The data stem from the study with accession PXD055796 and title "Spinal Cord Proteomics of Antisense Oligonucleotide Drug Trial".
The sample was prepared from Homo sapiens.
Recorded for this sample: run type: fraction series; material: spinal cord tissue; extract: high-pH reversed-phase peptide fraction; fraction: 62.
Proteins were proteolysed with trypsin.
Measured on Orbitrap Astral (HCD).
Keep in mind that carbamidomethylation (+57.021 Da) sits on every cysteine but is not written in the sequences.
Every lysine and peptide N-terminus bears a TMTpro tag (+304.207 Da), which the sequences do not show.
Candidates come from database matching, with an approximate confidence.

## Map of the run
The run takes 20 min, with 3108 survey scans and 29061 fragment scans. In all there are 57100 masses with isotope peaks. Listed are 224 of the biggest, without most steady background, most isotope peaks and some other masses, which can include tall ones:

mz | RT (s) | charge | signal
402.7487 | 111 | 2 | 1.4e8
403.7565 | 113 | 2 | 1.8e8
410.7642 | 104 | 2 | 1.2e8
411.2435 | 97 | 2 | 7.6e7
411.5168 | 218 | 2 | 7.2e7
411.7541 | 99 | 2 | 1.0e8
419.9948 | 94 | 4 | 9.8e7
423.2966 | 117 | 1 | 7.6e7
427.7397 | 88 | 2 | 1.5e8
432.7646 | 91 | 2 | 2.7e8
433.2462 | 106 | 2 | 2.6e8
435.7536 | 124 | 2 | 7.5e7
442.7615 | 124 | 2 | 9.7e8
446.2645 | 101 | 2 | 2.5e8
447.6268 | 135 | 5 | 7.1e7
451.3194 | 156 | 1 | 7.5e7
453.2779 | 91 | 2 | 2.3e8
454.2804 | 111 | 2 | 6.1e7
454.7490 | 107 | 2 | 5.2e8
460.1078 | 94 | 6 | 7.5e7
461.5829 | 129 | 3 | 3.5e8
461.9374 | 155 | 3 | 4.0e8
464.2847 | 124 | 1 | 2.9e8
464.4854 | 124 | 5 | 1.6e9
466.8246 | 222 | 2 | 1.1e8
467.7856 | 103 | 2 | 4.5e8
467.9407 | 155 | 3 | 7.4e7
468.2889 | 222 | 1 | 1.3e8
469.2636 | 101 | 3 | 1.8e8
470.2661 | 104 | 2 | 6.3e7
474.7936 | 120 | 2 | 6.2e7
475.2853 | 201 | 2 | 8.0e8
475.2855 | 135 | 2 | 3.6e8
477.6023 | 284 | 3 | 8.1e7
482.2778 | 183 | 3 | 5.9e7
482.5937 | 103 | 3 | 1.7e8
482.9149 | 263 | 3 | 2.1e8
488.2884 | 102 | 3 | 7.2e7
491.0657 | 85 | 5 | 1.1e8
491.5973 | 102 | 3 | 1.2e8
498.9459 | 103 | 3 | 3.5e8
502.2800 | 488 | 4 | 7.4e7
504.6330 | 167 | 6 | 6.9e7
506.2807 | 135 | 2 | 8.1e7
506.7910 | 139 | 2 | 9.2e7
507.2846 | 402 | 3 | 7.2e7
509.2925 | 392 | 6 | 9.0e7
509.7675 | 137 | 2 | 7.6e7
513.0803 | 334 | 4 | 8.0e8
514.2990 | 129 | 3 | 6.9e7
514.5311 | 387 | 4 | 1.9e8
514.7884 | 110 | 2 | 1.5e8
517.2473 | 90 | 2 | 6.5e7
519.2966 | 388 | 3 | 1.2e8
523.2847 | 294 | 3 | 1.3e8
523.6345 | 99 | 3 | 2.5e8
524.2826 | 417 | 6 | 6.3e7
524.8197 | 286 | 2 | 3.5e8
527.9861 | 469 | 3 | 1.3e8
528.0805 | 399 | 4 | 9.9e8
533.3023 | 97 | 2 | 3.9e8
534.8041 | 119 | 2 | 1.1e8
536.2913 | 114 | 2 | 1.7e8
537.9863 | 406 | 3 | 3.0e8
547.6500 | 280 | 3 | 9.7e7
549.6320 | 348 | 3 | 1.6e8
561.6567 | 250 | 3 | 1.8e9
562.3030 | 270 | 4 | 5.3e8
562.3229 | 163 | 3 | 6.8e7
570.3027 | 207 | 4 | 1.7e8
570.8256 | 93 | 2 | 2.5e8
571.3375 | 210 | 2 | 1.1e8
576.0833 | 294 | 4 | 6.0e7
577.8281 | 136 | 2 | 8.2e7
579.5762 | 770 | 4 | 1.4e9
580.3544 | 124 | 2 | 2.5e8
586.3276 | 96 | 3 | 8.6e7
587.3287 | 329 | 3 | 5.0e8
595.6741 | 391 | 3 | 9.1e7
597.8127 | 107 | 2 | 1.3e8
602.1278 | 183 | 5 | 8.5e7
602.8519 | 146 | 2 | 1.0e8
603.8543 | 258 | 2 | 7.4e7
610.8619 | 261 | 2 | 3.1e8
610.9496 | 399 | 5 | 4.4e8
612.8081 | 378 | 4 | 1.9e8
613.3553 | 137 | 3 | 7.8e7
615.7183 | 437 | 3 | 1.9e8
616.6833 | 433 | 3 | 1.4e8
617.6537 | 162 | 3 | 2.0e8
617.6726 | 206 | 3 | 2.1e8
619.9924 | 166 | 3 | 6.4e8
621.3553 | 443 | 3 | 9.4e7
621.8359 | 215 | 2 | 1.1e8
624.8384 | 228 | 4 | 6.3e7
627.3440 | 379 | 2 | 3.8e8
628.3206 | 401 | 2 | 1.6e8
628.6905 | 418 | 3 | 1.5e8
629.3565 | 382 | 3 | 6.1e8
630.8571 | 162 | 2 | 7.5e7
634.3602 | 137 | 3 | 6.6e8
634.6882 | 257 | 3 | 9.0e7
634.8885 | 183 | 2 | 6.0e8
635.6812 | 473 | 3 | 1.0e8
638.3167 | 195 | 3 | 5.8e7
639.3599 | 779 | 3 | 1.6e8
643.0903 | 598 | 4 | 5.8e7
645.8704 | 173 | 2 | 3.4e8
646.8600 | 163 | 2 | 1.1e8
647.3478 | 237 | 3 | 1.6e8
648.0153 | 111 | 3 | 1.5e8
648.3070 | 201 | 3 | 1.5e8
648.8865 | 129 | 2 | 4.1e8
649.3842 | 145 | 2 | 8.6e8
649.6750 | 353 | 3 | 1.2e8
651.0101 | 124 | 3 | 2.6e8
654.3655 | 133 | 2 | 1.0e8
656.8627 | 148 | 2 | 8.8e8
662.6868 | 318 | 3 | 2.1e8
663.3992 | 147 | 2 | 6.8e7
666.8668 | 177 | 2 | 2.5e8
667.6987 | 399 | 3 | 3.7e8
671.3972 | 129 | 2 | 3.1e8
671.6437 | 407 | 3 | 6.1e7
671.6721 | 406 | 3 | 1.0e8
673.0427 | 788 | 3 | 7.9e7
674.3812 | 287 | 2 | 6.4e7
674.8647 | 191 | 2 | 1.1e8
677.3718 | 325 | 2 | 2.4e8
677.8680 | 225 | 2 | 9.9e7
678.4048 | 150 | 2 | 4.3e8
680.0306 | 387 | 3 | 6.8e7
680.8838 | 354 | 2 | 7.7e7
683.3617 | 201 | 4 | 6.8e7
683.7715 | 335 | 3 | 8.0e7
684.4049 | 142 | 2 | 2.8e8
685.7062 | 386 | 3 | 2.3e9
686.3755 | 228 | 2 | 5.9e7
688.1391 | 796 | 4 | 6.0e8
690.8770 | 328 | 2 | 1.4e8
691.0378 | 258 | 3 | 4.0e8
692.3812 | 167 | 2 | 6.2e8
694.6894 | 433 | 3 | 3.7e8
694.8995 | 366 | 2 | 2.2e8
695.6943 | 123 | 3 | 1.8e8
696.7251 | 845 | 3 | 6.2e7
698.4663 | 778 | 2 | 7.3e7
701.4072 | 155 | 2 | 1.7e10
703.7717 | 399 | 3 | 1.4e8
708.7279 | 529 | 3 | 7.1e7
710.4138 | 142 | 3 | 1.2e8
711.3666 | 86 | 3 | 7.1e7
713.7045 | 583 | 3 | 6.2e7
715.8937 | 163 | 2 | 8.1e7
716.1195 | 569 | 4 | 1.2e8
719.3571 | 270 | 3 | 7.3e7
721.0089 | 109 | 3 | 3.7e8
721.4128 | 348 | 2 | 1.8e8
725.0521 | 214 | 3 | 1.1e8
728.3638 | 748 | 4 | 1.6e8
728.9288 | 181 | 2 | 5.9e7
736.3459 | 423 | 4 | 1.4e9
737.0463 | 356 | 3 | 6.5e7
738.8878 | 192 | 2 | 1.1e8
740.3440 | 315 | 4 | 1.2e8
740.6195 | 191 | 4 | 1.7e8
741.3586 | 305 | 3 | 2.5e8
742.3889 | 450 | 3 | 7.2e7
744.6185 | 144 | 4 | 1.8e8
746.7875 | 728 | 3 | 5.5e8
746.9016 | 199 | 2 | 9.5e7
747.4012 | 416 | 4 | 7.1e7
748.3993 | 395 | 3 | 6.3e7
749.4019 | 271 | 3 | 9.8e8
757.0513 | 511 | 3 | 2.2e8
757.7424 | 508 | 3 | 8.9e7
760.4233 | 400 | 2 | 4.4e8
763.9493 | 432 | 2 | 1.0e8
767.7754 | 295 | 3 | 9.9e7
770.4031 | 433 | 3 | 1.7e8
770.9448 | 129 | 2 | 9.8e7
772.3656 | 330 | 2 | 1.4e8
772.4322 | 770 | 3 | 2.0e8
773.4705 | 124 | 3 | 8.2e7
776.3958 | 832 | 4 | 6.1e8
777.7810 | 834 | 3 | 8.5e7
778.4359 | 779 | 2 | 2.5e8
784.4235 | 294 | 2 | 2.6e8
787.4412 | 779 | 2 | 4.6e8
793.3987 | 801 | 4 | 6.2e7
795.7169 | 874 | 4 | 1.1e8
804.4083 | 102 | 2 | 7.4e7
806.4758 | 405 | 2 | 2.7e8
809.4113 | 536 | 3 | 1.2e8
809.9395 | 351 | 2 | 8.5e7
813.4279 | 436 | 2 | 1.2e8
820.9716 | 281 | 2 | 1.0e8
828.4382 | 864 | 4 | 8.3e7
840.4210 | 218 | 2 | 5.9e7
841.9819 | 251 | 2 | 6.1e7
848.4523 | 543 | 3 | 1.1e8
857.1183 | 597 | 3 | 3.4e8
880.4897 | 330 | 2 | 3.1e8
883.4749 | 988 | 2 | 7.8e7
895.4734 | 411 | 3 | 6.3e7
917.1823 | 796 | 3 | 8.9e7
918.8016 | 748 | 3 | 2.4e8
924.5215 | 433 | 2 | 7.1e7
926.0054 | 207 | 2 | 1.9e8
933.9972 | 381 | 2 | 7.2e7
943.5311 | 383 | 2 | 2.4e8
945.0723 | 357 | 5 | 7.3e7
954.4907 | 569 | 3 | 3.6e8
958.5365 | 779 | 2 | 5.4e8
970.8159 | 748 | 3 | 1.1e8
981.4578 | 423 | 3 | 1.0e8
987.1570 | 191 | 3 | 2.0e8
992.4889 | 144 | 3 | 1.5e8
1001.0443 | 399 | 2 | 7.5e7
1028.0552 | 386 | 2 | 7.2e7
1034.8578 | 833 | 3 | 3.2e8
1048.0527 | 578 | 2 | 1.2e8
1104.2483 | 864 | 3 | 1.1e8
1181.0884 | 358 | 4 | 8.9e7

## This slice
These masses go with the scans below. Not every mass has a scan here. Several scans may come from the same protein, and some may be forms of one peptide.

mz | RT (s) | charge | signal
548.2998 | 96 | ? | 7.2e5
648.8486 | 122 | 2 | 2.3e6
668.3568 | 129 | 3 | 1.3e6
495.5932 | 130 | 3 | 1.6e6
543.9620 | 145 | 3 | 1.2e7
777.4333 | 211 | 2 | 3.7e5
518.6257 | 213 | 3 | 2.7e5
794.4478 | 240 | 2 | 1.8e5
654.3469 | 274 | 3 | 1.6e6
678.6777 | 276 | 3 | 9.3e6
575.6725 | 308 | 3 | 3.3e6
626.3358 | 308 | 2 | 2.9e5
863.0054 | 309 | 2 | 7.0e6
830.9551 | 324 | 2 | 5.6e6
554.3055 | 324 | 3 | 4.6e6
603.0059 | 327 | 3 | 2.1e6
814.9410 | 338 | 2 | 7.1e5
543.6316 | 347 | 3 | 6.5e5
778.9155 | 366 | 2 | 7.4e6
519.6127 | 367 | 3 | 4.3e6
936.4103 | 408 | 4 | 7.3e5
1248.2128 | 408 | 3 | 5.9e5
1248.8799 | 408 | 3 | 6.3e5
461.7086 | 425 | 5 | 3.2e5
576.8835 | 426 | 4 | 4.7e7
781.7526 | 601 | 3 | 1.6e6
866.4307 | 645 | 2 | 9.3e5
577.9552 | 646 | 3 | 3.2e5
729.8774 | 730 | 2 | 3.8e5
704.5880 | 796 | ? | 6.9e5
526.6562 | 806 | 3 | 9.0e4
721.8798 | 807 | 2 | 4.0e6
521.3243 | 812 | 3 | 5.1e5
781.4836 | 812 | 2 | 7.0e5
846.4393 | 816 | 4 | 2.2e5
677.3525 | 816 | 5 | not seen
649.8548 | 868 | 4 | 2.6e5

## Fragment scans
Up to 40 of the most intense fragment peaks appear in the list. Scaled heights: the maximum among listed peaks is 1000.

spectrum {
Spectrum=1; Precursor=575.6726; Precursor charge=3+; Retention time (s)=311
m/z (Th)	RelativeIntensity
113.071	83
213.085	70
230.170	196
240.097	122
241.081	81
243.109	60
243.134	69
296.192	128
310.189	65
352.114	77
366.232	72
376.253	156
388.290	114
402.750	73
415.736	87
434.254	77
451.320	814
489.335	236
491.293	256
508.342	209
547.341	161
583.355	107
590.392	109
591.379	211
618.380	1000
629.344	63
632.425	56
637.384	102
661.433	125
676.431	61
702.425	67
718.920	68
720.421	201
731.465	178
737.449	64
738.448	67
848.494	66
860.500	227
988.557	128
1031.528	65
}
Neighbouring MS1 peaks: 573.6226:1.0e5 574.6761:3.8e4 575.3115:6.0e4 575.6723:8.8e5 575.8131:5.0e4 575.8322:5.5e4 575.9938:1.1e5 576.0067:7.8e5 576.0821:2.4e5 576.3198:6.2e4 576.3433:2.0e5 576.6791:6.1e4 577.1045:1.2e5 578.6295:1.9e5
Leading candidate: ALELEQER[Deamidated]K (90%)
From: Moesin (MSN, P26038)
Marked peaks:
618.380,b3
451.320,y1
489.335,b2
860.500,b5
591.379,y2-NH3
720.421,y3-NH3
731.465,b4
376.253,b1
988.557,b6
296.192,y2-NH3 2+
590.392,a3
243.134,internal LE
848.494,y4-NH3
737.449,y3
629.344,b8-NH3 2+

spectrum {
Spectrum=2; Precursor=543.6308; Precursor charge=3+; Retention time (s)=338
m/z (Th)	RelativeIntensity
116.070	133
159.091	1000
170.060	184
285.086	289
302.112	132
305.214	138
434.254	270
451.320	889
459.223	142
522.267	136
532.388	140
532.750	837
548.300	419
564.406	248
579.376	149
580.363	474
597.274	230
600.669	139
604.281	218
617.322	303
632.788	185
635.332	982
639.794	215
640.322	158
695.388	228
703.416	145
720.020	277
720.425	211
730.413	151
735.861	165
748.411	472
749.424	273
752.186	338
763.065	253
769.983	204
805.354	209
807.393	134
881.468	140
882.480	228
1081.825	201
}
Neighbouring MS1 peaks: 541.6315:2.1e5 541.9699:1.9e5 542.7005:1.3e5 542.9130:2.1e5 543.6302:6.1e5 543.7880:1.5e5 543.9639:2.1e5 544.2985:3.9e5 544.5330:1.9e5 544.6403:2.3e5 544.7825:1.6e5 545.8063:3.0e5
Leading candidate: ENSIWDEK (99%)
From: 1-phosphatidylinositol 4,5-bisphosphate phosphodiesterase gamma-2 (PLCG2, P16885)
Marked peaks:
159.091,Imm-W
635.332,b3
451.320,y1
580.363,y2
748.411,b4
548.300,b2
617.322,b3-H2O
434.254,b1
695.388,y3
720.425,a4
881.468,y4
305.214,intact tag
302.112,internal WD

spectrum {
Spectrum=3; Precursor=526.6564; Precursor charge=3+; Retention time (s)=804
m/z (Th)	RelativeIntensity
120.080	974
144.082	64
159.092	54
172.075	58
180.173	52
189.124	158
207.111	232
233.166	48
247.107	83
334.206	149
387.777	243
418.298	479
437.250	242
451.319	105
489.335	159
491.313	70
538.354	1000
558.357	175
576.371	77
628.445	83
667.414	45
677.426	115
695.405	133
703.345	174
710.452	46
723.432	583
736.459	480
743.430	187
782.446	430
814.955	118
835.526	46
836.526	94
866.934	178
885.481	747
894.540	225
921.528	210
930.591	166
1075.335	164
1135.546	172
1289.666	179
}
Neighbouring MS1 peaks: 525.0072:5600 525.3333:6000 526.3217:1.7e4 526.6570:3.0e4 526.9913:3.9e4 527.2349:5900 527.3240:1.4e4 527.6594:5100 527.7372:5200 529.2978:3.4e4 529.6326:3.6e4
Leading candidate: LASFLGFSK (95%)
From: Protein mono-ADP-ribosyltransferase PARP14 (PARP14, Q460N5)
Marked peaks:
538.354,y2
120.080,Imm-F
723.432,b4
418.298,b1
558.357,b3-H2O
489.335,b2
334.206,y3-H2O 2+
451.319,y1
836.526,b5
576.371,b3
667.414,y3-H2O

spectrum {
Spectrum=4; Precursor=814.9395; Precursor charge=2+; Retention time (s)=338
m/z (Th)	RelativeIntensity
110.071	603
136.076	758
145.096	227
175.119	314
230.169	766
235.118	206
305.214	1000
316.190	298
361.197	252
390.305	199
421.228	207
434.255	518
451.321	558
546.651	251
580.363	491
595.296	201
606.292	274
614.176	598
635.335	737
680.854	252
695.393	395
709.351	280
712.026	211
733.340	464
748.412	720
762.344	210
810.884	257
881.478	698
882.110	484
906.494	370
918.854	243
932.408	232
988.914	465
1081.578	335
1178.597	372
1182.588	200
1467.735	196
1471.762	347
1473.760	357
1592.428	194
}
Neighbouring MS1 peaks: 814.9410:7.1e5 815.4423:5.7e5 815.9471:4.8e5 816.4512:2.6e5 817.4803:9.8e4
The same neutral mass as scan 2, at another charge and at about the same time. Recurring here: scan 2's b1, b3, b4, y1, y2, y3 and y4.
Leading candidate: ENSIWDEK (99%)
From: 1-phosphatidylinositol 4,5-bisphosphate phosphodiesterase gamma-2 (PLCG2, P16885)
Marked peaks:
305.214,intact tag
635.335,b3
748.412,b4
881.478,y4
451.321,y1
434.255,b1
580.363,y2
695.393,y3
1178.597,y7-NH3
1081.578,y6

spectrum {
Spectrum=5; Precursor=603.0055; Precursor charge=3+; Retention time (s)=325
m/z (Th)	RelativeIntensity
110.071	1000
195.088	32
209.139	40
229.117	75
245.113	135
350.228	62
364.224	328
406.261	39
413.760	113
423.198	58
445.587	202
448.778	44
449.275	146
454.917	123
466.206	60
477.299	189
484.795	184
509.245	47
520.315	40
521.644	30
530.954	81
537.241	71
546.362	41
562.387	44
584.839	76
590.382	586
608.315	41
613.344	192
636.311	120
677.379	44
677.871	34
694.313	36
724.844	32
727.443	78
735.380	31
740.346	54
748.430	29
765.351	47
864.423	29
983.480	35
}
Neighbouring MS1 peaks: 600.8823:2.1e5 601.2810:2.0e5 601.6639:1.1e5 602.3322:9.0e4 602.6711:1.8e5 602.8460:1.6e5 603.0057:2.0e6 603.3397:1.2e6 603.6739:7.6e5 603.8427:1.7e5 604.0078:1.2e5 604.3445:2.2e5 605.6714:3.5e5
Leading candidate: TALHVAAAEGHVEVV (99%)
From: Glutaminase kidney isoform, mitochondrial (GLS, O94925)
Marked peaks:
110.071,Imm-H
590.382,b3
364.224,b4 2+
613.344,b10 2+
477.299,b2
484.795,b7 2+
449.275,b6 2+
413.760,b5 2+
727.443,b4
584.839,b9 2+
229.117,internal VE
423.198,internal EGHV
562.387,a3
520.315,b8 2+
406.261,b1
195.088,internal GH

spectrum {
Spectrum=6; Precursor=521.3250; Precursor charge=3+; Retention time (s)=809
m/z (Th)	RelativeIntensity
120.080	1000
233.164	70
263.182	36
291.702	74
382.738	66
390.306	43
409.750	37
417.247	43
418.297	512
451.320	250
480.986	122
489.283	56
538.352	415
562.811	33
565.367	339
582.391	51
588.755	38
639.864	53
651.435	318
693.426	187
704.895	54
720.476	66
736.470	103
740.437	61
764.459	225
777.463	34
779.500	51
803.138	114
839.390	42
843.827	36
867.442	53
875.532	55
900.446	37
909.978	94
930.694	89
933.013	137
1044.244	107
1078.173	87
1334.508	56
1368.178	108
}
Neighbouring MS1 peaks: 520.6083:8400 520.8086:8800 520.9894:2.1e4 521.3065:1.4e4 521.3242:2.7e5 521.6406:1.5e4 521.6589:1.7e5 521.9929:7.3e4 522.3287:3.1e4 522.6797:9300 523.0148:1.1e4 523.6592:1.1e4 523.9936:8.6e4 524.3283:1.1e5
Leading candidate: IFQAFLSK (99%)
From: Plexin-C1 (PLXNC1, O60486)
Marked peaks:
120.080,Imm-F
418.297,b1
538.352,y2
565.367,b2
651.435,y3
451.320,y1
764.459,b4
693.426,b3
736.470,a4
390.306,a1

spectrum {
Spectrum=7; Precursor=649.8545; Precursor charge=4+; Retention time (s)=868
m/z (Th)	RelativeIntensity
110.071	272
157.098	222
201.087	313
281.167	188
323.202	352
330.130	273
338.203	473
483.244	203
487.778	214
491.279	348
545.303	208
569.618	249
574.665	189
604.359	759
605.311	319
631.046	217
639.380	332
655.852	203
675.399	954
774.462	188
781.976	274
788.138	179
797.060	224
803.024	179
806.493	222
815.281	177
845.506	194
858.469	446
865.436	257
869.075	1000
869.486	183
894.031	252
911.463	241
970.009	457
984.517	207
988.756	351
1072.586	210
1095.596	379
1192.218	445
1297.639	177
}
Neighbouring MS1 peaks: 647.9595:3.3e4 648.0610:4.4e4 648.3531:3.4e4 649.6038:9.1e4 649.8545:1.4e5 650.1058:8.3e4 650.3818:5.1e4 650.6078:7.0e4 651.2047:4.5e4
Leading candidate: EGLAVAEEALVDHVAELTATPR selected as M+1 (90%)
From: Unconventional myosin-Ig (MYO1G, B0I1T2)
Marked peaks:
675.399,b4
604.359,b3
858.469,y8
491.279,b2
605.311,y11 2+
330.130,internal AEE
110.071,Imm-H
911.463,y17 2+
1072.586,y21-H2O 2+
545.303,y5
845.506,b6
774.462,b5
869.486,b14 2+

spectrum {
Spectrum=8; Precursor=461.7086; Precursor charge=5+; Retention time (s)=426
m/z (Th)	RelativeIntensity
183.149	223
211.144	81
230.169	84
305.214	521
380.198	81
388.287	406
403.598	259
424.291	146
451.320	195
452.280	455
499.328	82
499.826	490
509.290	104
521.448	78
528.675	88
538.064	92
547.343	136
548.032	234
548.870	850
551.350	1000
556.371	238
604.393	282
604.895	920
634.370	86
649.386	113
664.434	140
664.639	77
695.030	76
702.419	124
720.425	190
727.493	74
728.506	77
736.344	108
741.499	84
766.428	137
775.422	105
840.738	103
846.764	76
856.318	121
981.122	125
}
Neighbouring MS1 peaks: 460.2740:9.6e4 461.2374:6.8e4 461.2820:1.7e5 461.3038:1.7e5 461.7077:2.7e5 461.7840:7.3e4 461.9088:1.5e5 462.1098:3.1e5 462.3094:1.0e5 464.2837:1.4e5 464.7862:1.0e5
Leading candidate: FVIKPIDKK (99%)
From: Moesin (MSN, P26038) (or a close relative)
Marked peaks:
551.350,b2
604.895,y5 2+
548.870,b4 2+
305.214,intact tag
499.826,y3 2+
452.280,b1
403.598,y5 3+
556.371,y4 2+
183.149,internal PI-CO
451.320,y1
424.291,a1
664.434,b3
211.144,internal PI

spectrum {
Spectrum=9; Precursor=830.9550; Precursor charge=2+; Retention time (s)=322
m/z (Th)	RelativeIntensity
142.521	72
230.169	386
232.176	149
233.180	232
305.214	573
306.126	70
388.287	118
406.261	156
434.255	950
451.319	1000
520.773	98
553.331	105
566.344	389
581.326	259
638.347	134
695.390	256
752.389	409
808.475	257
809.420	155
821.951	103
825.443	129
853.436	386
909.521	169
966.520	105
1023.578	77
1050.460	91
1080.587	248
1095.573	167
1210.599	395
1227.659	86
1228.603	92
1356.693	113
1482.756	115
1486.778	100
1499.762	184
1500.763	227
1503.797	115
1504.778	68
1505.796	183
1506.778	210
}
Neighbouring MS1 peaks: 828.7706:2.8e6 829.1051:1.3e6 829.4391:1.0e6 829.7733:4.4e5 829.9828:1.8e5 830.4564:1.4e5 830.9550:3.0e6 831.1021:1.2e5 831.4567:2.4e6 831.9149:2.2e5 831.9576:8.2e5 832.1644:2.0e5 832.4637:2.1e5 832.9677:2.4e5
Leading candidate: EFGNTLEDK (99%)
From: Apolipoprotein C-I (APOC1, P02654)
Marked peaks:
451.319,y1
434.255,b1
305.214,intact tag
752.389,b4
1210.599,b8
566.344,y2
853.436,b5
581.326,b2
808.475,y4
695.390,y3
1080.587,y7
909.521,y5
1095.573,b7
406.261,a1
638.347,b3
825.443,a5
966.520,b6
553.331,a2
821.951,p-H2O 2+
1227.659,y8

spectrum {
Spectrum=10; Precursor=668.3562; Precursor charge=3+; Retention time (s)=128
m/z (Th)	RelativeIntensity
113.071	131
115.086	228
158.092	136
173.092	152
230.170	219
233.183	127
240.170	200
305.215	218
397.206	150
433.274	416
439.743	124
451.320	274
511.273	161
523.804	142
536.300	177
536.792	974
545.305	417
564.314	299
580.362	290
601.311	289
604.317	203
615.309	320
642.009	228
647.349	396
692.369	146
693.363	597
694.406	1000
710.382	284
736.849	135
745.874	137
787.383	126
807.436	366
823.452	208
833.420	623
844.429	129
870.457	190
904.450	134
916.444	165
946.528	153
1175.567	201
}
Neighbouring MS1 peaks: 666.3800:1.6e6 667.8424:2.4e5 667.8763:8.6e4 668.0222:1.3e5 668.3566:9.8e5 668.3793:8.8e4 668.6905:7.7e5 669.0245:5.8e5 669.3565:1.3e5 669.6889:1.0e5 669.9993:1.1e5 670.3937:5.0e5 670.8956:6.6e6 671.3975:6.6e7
Leading candidate: QMERAM[Oxidation]LENEK (99%)
From: Moesin (MSN, P26038)
Marked peaks:
694.406,y3
693.363,b3
433.274,b1
647.349,y8-NH3 2+
564.314,b2
580.362,y2
451.320,y1
305.215,intact tag
823.452,y4

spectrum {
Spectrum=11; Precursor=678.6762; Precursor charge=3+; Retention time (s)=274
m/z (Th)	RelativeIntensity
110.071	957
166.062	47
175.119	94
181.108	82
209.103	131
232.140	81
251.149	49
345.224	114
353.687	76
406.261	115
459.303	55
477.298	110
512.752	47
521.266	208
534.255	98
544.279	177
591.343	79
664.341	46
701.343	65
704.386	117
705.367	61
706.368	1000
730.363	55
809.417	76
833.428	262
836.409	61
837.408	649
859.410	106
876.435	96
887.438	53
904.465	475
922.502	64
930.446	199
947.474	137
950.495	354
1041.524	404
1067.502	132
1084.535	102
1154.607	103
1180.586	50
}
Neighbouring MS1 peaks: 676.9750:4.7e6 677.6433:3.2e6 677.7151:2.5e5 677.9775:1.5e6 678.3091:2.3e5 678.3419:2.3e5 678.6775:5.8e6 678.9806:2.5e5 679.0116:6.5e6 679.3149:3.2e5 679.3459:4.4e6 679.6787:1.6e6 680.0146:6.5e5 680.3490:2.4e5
Leading candidate: TANDMIHAENMR[Deamidated]LGR (70%) or TANDMIHAEN[Deamidated]MRLGR (15%)
From: Moesin (MSN, P26038)
Marked peaks, taking the likeliest candidate:
706.368,b4
110.071,Imm-H
837.408,b5
950.495,b6
544.279,b7 2+
947.474,y8
1067.502,y9-NH3
209.103,internal HA
406.261,b1
345.224,y3
477.298,b2
859.410,y7-NH3
1084.535,y9
534.255,y9-NH3 2+
876.435,y7
175.119,y1
181.108,internal HA-CO
232.140,y2
591.343,b3
809.417,a5
701.343,b10 2+
922.502,a6
730.363,y6-NH3
1180.586,y10-NH3
251.149,internal IH

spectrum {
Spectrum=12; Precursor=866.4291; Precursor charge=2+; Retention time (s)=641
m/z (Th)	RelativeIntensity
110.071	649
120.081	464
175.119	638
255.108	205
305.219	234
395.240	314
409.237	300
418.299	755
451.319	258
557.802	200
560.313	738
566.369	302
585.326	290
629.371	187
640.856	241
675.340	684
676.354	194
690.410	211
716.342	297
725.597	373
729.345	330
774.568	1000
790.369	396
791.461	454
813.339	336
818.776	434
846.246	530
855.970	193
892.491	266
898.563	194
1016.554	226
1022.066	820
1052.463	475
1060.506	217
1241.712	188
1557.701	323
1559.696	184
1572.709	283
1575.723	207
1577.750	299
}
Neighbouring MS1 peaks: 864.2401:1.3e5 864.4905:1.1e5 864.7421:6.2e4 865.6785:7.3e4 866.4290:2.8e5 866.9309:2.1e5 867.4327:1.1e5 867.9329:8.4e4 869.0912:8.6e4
Leading candidate: IFDFDDDGTLNR (99%)
From: Calcium and integrin-binding protein 1 (CIB1, Q99828)
Marked peaks:
418.299,b1
560.313,y5
675.340,y6
175.119,y1
1052.463,y9
120.081,Imm-F
790.369,y7

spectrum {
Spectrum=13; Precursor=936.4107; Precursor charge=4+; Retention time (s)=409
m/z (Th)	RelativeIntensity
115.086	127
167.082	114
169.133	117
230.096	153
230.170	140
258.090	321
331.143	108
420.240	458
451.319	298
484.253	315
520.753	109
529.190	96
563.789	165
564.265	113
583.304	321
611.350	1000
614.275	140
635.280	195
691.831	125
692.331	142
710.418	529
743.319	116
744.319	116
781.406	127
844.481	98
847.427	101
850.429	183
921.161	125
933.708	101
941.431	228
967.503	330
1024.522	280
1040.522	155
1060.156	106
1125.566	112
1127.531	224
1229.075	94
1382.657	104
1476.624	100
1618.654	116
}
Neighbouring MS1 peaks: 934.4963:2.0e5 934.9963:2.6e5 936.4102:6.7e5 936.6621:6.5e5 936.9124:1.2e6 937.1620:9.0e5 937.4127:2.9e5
Leading candidate: DYPTCVSCGCNPVGSASDEPCTGPCVCK (99%)
From: Laminin subunit alpha-1 (LAMA1, P25391)
Marked peaks:
611.350,y2
710.418,y3
420.240,b1
967.503,y5
258.090,internal PC
583.304,b2
484.253,y5 2+
451.319,y1
1024.522,y6
941.431,b5
1127.531,b7
230.096,internal PC-CO
692.331,y9 2+ isotope
781.406,b4
691.831,y9 2+
1618.654,b11
1125.566,y7
1382.657,y9

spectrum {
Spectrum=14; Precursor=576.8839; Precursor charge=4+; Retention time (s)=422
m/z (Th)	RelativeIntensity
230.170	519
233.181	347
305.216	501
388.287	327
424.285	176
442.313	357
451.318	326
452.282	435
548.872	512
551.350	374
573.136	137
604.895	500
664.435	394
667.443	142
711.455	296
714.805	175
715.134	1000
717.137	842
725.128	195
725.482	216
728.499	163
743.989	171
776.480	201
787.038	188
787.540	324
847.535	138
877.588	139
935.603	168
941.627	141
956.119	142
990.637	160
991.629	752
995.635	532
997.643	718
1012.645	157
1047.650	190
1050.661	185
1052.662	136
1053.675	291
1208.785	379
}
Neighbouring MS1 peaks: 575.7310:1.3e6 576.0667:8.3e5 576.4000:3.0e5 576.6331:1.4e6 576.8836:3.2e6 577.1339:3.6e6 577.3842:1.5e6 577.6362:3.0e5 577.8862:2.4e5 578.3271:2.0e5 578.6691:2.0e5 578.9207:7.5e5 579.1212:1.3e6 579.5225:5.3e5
The same neutral mass as scan 8, at another charge and at about the same time. The peaks in common include scan 8's b1, b2, b3, b4 2+, y1 and y5 2+.
Leading candidate: FVIKPIDKK (99%)
From: Moesin (MSN, P26038) (or a close relative)
Marked peaks:
548.872,b4 2+
305.216,intact tag
604.895,y5 2+
452.282,b1
664.435,b3
1208.785,y5
551.350,b2
442.313,y2 2+
451.318,y1
711.455,b7 2+
424.285,a1
877.588,y7 2+

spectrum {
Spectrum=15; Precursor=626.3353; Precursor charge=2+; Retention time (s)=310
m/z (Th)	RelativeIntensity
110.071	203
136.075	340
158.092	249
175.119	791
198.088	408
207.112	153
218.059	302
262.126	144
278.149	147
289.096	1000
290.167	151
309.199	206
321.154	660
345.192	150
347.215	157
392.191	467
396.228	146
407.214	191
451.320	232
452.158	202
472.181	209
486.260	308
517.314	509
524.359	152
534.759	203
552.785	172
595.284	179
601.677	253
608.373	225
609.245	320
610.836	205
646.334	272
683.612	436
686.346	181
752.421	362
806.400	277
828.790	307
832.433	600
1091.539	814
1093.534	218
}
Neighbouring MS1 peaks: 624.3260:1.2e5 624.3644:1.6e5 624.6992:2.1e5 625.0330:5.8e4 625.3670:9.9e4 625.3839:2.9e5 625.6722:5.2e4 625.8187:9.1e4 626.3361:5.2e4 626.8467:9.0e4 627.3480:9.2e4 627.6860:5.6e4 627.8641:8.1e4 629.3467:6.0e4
Leading candidate: DWEAIASR (98%)
From: YLP motif-containing protein 1 (YLPM1, P49750)
Marked peaks:
175.119,y1
832.433,y7
517.314,y5
806.400,b4
158.092,y1-NH3

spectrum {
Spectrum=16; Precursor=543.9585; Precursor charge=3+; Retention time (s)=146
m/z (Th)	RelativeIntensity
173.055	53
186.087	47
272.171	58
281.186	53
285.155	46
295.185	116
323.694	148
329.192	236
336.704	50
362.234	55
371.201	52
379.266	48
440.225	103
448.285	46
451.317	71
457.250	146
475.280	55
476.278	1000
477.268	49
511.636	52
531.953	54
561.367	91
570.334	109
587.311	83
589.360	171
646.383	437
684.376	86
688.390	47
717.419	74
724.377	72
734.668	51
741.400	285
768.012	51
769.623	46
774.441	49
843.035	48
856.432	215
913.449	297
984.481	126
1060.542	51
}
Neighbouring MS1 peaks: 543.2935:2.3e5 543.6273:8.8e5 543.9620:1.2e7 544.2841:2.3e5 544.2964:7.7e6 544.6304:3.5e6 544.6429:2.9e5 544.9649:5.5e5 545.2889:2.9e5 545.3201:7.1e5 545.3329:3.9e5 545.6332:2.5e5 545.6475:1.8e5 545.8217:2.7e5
Leading candidate: GNLGAGN[Deamidated]GNLQGPR (99%)
From: Matrin-3 (MATR3, P43243)
Marked peaks:
476.278,b2
646.383,b4
913.449,y9
741.400,y7
329.192,y3
856.432,y8
589.360,b3
457.250,y4
984.481,y10
570.334,y5
440.225,y4-NH3
561.367,a3
684.376,y6
717.419,b5
724.377,y7-NH3
272.171,y2
362.234,b1
173.055,internal GN[Deamidated]
371.201,y7 2+
1060.542,b9
774.441,b6
186.087,internal QG
448.285,a2
285.155,internal NLG

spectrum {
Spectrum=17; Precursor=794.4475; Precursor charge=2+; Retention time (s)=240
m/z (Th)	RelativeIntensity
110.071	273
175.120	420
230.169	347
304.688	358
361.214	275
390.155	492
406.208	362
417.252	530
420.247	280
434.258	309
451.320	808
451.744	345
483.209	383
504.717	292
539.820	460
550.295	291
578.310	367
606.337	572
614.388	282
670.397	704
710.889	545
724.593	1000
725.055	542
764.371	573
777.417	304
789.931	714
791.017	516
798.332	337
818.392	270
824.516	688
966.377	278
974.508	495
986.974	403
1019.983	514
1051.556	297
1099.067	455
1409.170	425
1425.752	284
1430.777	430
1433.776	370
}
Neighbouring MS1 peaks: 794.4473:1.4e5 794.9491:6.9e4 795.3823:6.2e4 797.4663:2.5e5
Leading candidate: DSAGEPLYK (99%)
From: Plexin-B2 (PLXNB2, O15031)
Marked peaks:
451.320,y1
824.516,y4
764.371,b5
974.508,b7
578.310,b3
614.388,y2
420.247,b1

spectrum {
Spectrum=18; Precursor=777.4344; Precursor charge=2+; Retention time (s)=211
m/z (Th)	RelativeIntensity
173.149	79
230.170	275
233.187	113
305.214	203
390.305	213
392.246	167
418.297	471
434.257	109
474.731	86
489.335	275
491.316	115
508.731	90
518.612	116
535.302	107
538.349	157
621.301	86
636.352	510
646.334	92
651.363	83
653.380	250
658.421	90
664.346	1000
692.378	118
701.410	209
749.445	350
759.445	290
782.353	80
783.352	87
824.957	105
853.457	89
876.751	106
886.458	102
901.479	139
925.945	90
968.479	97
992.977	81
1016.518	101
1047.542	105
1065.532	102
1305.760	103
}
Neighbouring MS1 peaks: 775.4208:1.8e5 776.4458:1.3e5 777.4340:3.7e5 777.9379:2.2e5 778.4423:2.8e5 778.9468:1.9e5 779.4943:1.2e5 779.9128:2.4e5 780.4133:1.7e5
Leading candidate: LAPDAEDSK (99%)
From: Laminin subunit alpha-1 (LAMA1, P25391)
Marked peaks:
636.352,y3-NH3
418.297,b1
489.335,b2
653.380,y3
390.305,a1
701.410,b4
305.214,intact tag
538.349,y2
901.479,b6
1065.532,y7
1016.518,b7
968.479,y6
853.457,y5

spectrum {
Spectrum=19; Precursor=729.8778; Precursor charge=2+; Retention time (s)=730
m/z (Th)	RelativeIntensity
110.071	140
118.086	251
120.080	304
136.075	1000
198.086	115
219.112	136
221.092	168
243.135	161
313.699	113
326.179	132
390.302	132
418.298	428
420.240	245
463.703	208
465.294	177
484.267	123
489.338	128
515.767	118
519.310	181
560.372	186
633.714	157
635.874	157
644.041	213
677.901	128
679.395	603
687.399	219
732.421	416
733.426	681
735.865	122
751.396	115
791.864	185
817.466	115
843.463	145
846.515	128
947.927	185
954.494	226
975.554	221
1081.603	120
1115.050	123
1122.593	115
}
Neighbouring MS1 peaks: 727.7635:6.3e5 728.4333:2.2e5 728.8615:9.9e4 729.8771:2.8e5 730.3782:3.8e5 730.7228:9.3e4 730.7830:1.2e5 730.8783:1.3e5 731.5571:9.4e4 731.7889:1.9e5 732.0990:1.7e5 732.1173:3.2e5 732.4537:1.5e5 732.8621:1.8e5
Leading candidate: IAQDLEM[Oxidation]YGV (35%)
From: Moesin (MSN, P26038) (or a close relative), if the peptide is right
Marked peaks:
136.075,Imm-Y
418.298,b1
732.421,b4
118.086,y1
390.302,a1
489.338,b2

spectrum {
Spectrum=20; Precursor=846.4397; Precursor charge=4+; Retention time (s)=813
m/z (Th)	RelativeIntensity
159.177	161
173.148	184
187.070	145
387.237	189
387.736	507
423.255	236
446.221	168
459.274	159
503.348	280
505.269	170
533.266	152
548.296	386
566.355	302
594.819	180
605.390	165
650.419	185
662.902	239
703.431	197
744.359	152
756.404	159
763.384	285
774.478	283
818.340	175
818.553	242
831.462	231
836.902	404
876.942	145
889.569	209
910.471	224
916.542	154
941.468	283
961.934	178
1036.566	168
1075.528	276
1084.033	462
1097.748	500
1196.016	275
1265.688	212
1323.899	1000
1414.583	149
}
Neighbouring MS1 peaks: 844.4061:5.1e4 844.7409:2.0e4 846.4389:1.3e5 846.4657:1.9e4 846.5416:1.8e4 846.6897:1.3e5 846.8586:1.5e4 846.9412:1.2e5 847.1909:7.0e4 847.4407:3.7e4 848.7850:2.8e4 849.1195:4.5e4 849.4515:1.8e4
Leading candidate: GLIDAAAAQTDAVQDALEHLEDHQDK (90%)
From: Laminin subunit alpha-1 (LAMA1, P25391)
Marked peaks:
1084.033,y16 2+
566.355,y2
941.468,y13 2+
774.478,b5
1075.528,y6
831.462,y4
703.431,b4
594.819,y7 2+
916.542,b7

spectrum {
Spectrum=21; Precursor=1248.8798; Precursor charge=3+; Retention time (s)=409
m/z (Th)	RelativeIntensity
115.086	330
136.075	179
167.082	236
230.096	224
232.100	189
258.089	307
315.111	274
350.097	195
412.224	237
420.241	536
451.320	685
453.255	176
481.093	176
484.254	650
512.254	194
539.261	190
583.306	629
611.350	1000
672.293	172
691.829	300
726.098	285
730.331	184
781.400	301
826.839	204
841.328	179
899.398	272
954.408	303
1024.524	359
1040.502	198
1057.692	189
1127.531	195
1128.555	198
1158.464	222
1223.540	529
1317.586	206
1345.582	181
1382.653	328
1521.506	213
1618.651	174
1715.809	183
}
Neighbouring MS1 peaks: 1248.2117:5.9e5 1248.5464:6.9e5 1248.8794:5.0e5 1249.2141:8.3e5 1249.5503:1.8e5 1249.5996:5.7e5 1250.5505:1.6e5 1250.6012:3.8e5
Leading candidate: DYPTCVSCGCNPVGSASDEPCTGPCVCK selected as M+2 (90%)
From: Laminin subunit alpha-1 (LAMA1, P25391)
Marked peaks:
611.350,y2
451.320,y1
484.254,y5 2+
583.306,b2
420.241,b1
1024.524,y6
1382.653,y9
258.089,internal PC
781.400,b4
691.829,y9 2+
315.111,internal GPC
230.096,internal PC-CO
1040.502,b6
1127.531,b7
136.075,Imm-Y
1618.651,b11

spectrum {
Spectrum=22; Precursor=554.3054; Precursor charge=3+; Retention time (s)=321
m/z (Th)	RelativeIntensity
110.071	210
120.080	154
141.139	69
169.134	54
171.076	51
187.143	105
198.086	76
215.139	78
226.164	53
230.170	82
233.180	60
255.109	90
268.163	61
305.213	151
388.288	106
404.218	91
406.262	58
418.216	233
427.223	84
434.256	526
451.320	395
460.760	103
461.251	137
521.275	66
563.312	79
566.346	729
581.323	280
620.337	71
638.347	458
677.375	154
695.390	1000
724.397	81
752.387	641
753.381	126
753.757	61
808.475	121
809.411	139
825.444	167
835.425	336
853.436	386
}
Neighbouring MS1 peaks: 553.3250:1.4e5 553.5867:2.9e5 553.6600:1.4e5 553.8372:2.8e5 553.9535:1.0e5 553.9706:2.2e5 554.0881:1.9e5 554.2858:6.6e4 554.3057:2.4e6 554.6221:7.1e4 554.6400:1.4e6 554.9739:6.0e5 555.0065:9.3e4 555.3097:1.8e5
The same neutral mass as scan 9, in a different charge state and at about the same time. Recurring here: that scan's b2, b3, b4, b5, y1, y2, y3 and y4.
Leading candidate: EFGNTLEDK (99%)
From: Apolipoprotein C-I (APOC1, P02654)
Marked peaks:
695.390,y3
566.346,y2
752.387,b4
434.256,b1
638.347,b3
451.320,y1
853.436,b5
835.425,b5-H2O
581.323,b2
825.444,a5
120.080,Imm-F
677.375,y3-H2O
305.213,intact tag
808.475,y4
187.143,internal TL-CO
724.397,a4
563.312,b2-H2O
215.139,internal TL
620.337,b3-H2O
406.262,a1
226.164,y1 2+

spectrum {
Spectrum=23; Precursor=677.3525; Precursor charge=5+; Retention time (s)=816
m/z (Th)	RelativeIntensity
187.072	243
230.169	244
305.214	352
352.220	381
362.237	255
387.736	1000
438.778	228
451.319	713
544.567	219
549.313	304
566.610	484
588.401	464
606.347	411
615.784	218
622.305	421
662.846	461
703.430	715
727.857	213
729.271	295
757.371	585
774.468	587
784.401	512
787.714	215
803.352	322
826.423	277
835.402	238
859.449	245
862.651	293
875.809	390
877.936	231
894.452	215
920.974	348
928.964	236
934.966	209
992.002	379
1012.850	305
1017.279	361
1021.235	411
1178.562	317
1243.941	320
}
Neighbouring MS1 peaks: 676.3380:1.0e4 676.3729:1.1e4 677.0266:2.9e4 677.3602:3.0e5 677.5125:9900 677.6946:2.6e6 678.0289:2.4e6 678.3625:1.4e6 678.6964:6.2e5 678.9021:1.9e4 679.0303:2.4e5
Leading candidate: GLIDAAAAQTDAVQDALEHLEDHQDK (90%)
From: Laminin subunit alpha-1 (LAMA1, P25391)
Marked peaks:
703.430,b4
451.319,y1
774.468,b5
784.401,y10 2+
588.401,b3
305.214,intact tag
549.313,y2-NH3
362.237,b1
727.857,y9 2+

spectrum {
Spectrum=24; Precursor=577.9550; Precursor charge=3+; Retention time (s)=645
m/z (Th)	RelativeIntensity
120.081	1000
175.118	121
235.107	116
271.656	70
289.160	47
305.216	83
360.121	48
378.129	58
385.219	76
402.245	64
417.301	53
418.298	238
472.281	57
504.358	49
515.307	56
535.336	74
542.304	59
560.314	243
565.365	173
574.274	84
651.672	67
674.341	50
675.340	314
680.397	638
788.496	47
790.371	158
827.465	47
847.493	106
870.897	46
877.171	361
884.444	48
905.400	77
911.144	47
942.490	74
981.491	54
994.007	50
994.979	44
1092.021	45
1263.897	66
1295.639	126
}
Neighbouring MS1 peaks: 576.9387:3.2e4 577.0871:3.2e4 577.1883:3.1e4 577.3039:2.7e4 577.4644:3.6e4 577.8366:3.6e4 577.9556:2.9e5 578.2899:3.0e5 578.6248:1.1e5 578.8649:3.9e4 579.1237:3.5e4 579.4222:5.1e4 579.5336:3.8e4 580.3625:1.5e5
Same neutral mass as scan 12, in a different charge state and at about the same time. Recurring here: scan 12's b1, y1, y5, y6 and y7.
Leading candidate: IFDFDDDGTLNR (99%)
From: Calcium and integrin-binding protein 1 (CIB1, Q99828)
Marked peaks:
120.081,Imm-F
680.397,b3
675.340,y6
560.314,y5
418.298,b1
565.365,b2
790.371,y7
175.118,y1
305.216,intact tag
905.400,y8
385.219,y3-NH3
942.490,b5
271.656,y5-H2O 2+
402.245,y3
542.304,y5-H2O
378.129,internal DFD
289.160,y2
827.465,b4

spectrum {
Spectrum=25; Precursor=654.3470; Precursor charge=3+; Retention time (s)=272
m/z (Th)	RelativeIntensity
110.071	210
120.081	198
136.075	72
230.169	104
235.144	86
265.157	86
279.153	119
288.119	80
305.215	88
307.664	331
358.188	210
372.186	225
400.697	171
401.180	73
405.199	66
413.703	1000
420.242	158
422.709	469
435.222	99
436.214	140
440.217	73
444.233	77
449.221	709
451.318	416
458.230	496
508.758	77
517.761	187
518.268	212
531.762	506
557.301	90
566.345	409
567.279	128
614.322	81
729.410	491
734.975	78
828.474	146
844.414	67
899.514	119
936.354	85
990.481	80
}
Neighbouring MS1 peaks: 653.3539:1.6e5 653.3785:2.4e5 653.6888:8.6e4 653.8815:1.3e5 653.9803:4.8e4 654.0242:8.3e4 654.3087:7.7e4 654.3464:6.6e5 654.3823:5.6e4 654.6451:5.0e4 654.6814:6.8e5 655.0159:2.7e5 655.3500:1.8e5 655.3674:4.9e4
Leading candidate: DHGETAFAVYDK (99%)
From: Tenascin (TNC, P24821)
Marked peaks:
413.703,b5-H2O 2+
449.221,b6-H2O 2+
531.762,b7 2+
458.230,b6 2+
729.410,y3
422.709,b5 2+
451.318,y1
566.345,y2
307.664,b3 2+
372.186,b4 2+
110.071,Imm-H
120.081,Imm-F
420.242,b1
828.474,y4
567.279,b8 2+
899.514,y5
279.153,b2 2+
557.301,b2
305.215,intact tag
614.322,b3
288.119,internal GET
136.075,Imm-Y
844.414,b5

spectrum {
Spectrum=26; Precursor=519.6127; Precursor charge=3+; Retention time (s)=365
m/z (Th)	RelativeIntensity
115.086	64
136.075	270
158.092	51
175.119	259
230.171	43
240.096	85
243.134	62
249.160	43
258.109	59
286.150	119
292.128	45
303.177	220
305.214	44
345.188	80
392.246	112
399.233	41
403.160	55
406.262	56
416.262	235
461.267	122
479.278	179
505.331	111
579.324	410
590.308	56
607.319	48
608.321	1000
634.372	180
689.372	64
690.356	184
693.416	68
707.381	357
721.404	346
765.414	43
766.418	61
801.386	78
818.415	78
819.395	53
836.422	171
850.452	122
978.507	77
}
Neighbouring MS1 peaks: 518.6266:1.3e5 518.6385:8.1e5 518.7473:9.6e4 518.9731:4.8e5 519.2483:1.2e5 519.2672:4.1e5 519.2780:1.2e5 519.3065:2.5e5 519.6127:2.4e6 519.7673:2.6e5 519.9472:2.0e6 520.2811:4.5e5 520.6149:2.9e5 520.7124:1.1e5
Leading candidate: SSELEQYLQR (99%)
From: Switch-associated protein 70 (SWAP70, Q9UH65)
Marked peaks:
608.321,b3
579.324,y4
707.381,y5
721.404,b4
136.075,Imm-Y
175.119,y1
416.262,y3
303.177,y2
690.356,y5-NH3
479.278,b2
836.422,y6
461.267,b2-H2O
850.452,b5
286.150,y2-NH3
392.246,b1
240.096,internal EQ-H2O
818.415,y6-H2O
978.507,b6
243.134,internal EL
258.109,internal EQ
590.308,b3-H2O
819.395,y6-NH3
158.092,y1-NH3
292.128,internal QY
305.214,intact tag
399.233,y3-NH3

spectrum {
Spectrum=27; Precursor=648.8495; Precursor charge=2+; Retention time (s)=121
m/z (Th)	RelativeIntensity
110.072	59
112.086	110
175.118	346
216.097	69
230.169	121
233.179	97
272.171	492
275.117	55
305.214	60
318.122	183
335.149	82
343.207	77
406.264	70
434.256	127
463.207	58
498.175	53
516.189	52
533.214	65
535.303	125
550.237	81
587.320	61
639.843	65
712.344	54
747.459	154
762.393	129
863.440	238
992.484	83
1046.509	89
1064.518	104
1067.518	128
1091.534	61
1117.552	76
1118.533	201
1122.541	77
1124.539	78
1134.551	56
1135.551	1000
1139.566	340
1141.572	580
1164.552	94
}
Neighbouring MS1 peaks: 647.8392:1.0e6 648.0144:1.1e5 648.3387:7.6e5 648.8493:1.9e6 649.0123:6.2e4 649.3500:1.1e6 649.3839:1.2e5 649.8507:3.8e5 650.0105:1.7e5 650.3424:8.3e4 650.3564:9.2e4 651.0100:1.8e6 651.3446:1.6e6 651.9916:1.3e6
Leading candidate: ETLVSQCR (99%)
From: Anillin (ANLN, Q9NQW6)
Marked peaks:
175.118,y1
863.440,y7
318.122,y2-NH3
747.459,b4
762.393,y6
434.256,b1
535.303,b2
112.086,Imm-R-NH3
335.149,y2
550.237,y4
406.264,a1
533.214,y4-NH3
639.843,p-H2O 2+
305.214,intact tag
463.207,y3

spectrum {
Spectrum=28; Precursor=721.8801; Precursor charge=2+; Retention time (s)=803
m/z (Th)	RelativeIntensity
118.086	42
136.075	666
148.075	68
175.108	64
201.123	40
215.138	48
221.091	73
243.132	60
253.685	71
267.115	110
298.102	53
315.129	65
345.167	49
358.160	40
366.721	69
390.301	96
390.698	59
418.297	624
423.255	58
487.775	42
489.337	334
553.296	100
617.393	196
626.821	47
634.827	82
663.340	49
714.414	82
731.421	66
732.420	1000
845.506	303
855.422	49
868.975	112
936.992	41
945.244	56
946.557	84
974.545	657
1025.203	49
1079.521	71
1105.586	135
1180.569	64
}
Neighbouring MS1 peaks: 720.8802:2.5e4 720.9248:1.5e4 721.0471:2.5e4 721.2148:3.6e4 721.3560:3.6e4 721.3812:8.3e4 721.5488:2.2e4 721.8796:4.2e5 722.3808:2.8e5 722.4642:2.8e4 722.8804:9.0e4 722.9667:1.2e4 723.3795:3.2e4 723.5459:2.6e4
Leading candidate: IAQDLEMYGV (99%)
From: Moesin (MSN, P26038) (or a close relative)
Marked peaks:
732.420,b4
136.075,Imm-Y
974.545,b6
418.297,b1
489.337,b2
845.506,b5
617.393,b3
1105.586,b7
390.301,a1
946.557,a6
714.414,b4-H2O
221.091,internal YG
315.129,internal AQD
175.108,y2
243.132,internal LE
215.138,internal LE-CO
118.086,y1
358.160,internal DLE

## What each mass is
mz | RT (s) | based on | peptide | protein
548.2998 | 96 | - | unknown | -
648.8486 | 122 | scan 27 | ETLVSQCR | ANLN
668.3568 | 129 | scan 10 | QMERAM[Oxidation]LENEK | MSN
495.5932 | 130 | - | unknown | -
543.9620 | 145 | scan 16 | GNLGAGN[Deamidated]GNLQGPR | MATR3
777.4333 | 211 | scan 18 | LAPDAEDSK | LAMA1
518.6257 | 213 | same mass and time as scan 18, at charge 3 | LAPDAEDSK | LAMA1
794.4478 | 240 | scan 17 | DSAGEPLYK | PLXNB2
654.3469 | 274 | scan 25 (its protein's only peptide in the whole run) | DHGETAFAVYDK | TNC (rests on one peptide)
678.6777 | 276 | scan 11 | TANDMIHAENMR[Deamidated]LGR (site uncertain) | MSN
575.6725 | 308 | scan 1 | ALELEQER[Deamidated]K | MSN
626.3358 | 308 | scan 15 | DWEAIASR | YLPM1
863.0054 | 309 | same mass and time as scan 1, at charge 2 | ALELEQER[Deamidated]K | MSN
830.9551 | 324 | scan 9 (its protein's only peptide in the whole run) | EFGNTLEDK | APOC1 (rests on one peptide)
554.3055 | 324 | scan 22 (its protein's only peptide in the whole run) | EFGNTLEDK | APOC1 (rests on one peptide)
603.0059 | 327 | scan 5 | TALHVAAAEGHVEVV | GLS
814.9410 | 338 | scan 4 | ENSIWDEK | PLCG2
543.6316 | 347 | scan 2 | ENSIWDEK | PLCG2
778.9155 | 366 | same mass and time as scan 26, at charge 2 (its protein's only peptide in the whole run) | SSELEQYLQR | SWAP70 (rests on one peptide)
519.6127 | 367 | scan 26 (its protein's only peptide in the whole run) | SSELEQYLQR | SWAP70 (rests on one peptide)
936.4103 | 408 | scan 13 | DYPTCVSCGCNPVGSASDEPCTGPCVCK | LAMA1
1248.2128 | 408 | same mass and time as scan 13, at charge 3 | DYPTCVSCGCNPVGSASDEPCTGPCVCK | LAMA1
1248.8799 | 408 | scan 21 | DYPTCVSCGCNPVGSASDEPCTGPCVCK selected as M+2 | LAMA1
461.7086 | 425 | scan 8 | FVIKPIDKK | MSN (or a close relative)
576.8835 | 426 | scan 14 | FVIKPIDKK | MSN (or a close relative)
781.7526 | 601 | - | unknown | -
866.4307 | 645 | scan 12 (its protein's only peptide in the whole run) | IFDFDDDGTLNR | CIB1 (rests on one peptide)
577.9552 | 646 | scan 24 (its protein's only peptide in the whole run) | IFDFDDDGTLNR | CIB1 (rests on one peptide)
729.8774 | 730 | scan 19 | IAQDLEM[Oxidation]YGV (only a guess) | MSN (or a close relative), if the peptide is right
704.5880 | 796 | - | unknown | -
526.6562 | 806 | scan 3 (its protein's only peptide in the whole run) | LASFLGFSK | PARP14 (rests on one peptide)
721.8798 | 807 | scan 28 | IAQDLEMYGV | MSN (or a close relative)
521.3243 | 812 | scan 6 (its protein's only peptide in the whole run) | IFQAFLSK | PLXNC1 (rests on one peptide)
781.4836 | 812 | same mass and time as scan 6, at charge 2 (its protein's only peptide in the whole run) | IFQAFLSK | PLXNC1 (rests on one peptide)
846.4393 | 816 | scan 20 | GLIDAAAAQTDAVQDALEHLEDHQDK | LAMA1
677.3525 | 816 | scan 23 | GLIDAAAAQTDAVQDALEHLEDHQDK | LAMA1
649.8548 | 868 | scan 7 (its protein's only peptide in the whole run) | EGLAVAEEALVDHVAELTATPR selected as M+1 | MYO1G (rests on one peptide)

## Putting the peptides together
- Scans 1, 8, 10, 11, 14 and 28: 5 peptides of Moesin (MSN, P26038). These scans cover residues 194-203, 255-263, 317-327, 372-380 and 539-553 of its 577 residues. 2 of the peptides could also come from a close relative. Scan 19 may belong here too.
- Scans 13, 18, 20, 21 and 23: 3 peptides of Laminin subunit alpha-1 (LAMA1, P25391). These scans cover residues 447-474, 1815-1840 and 2681-2689 of its 3075 residues.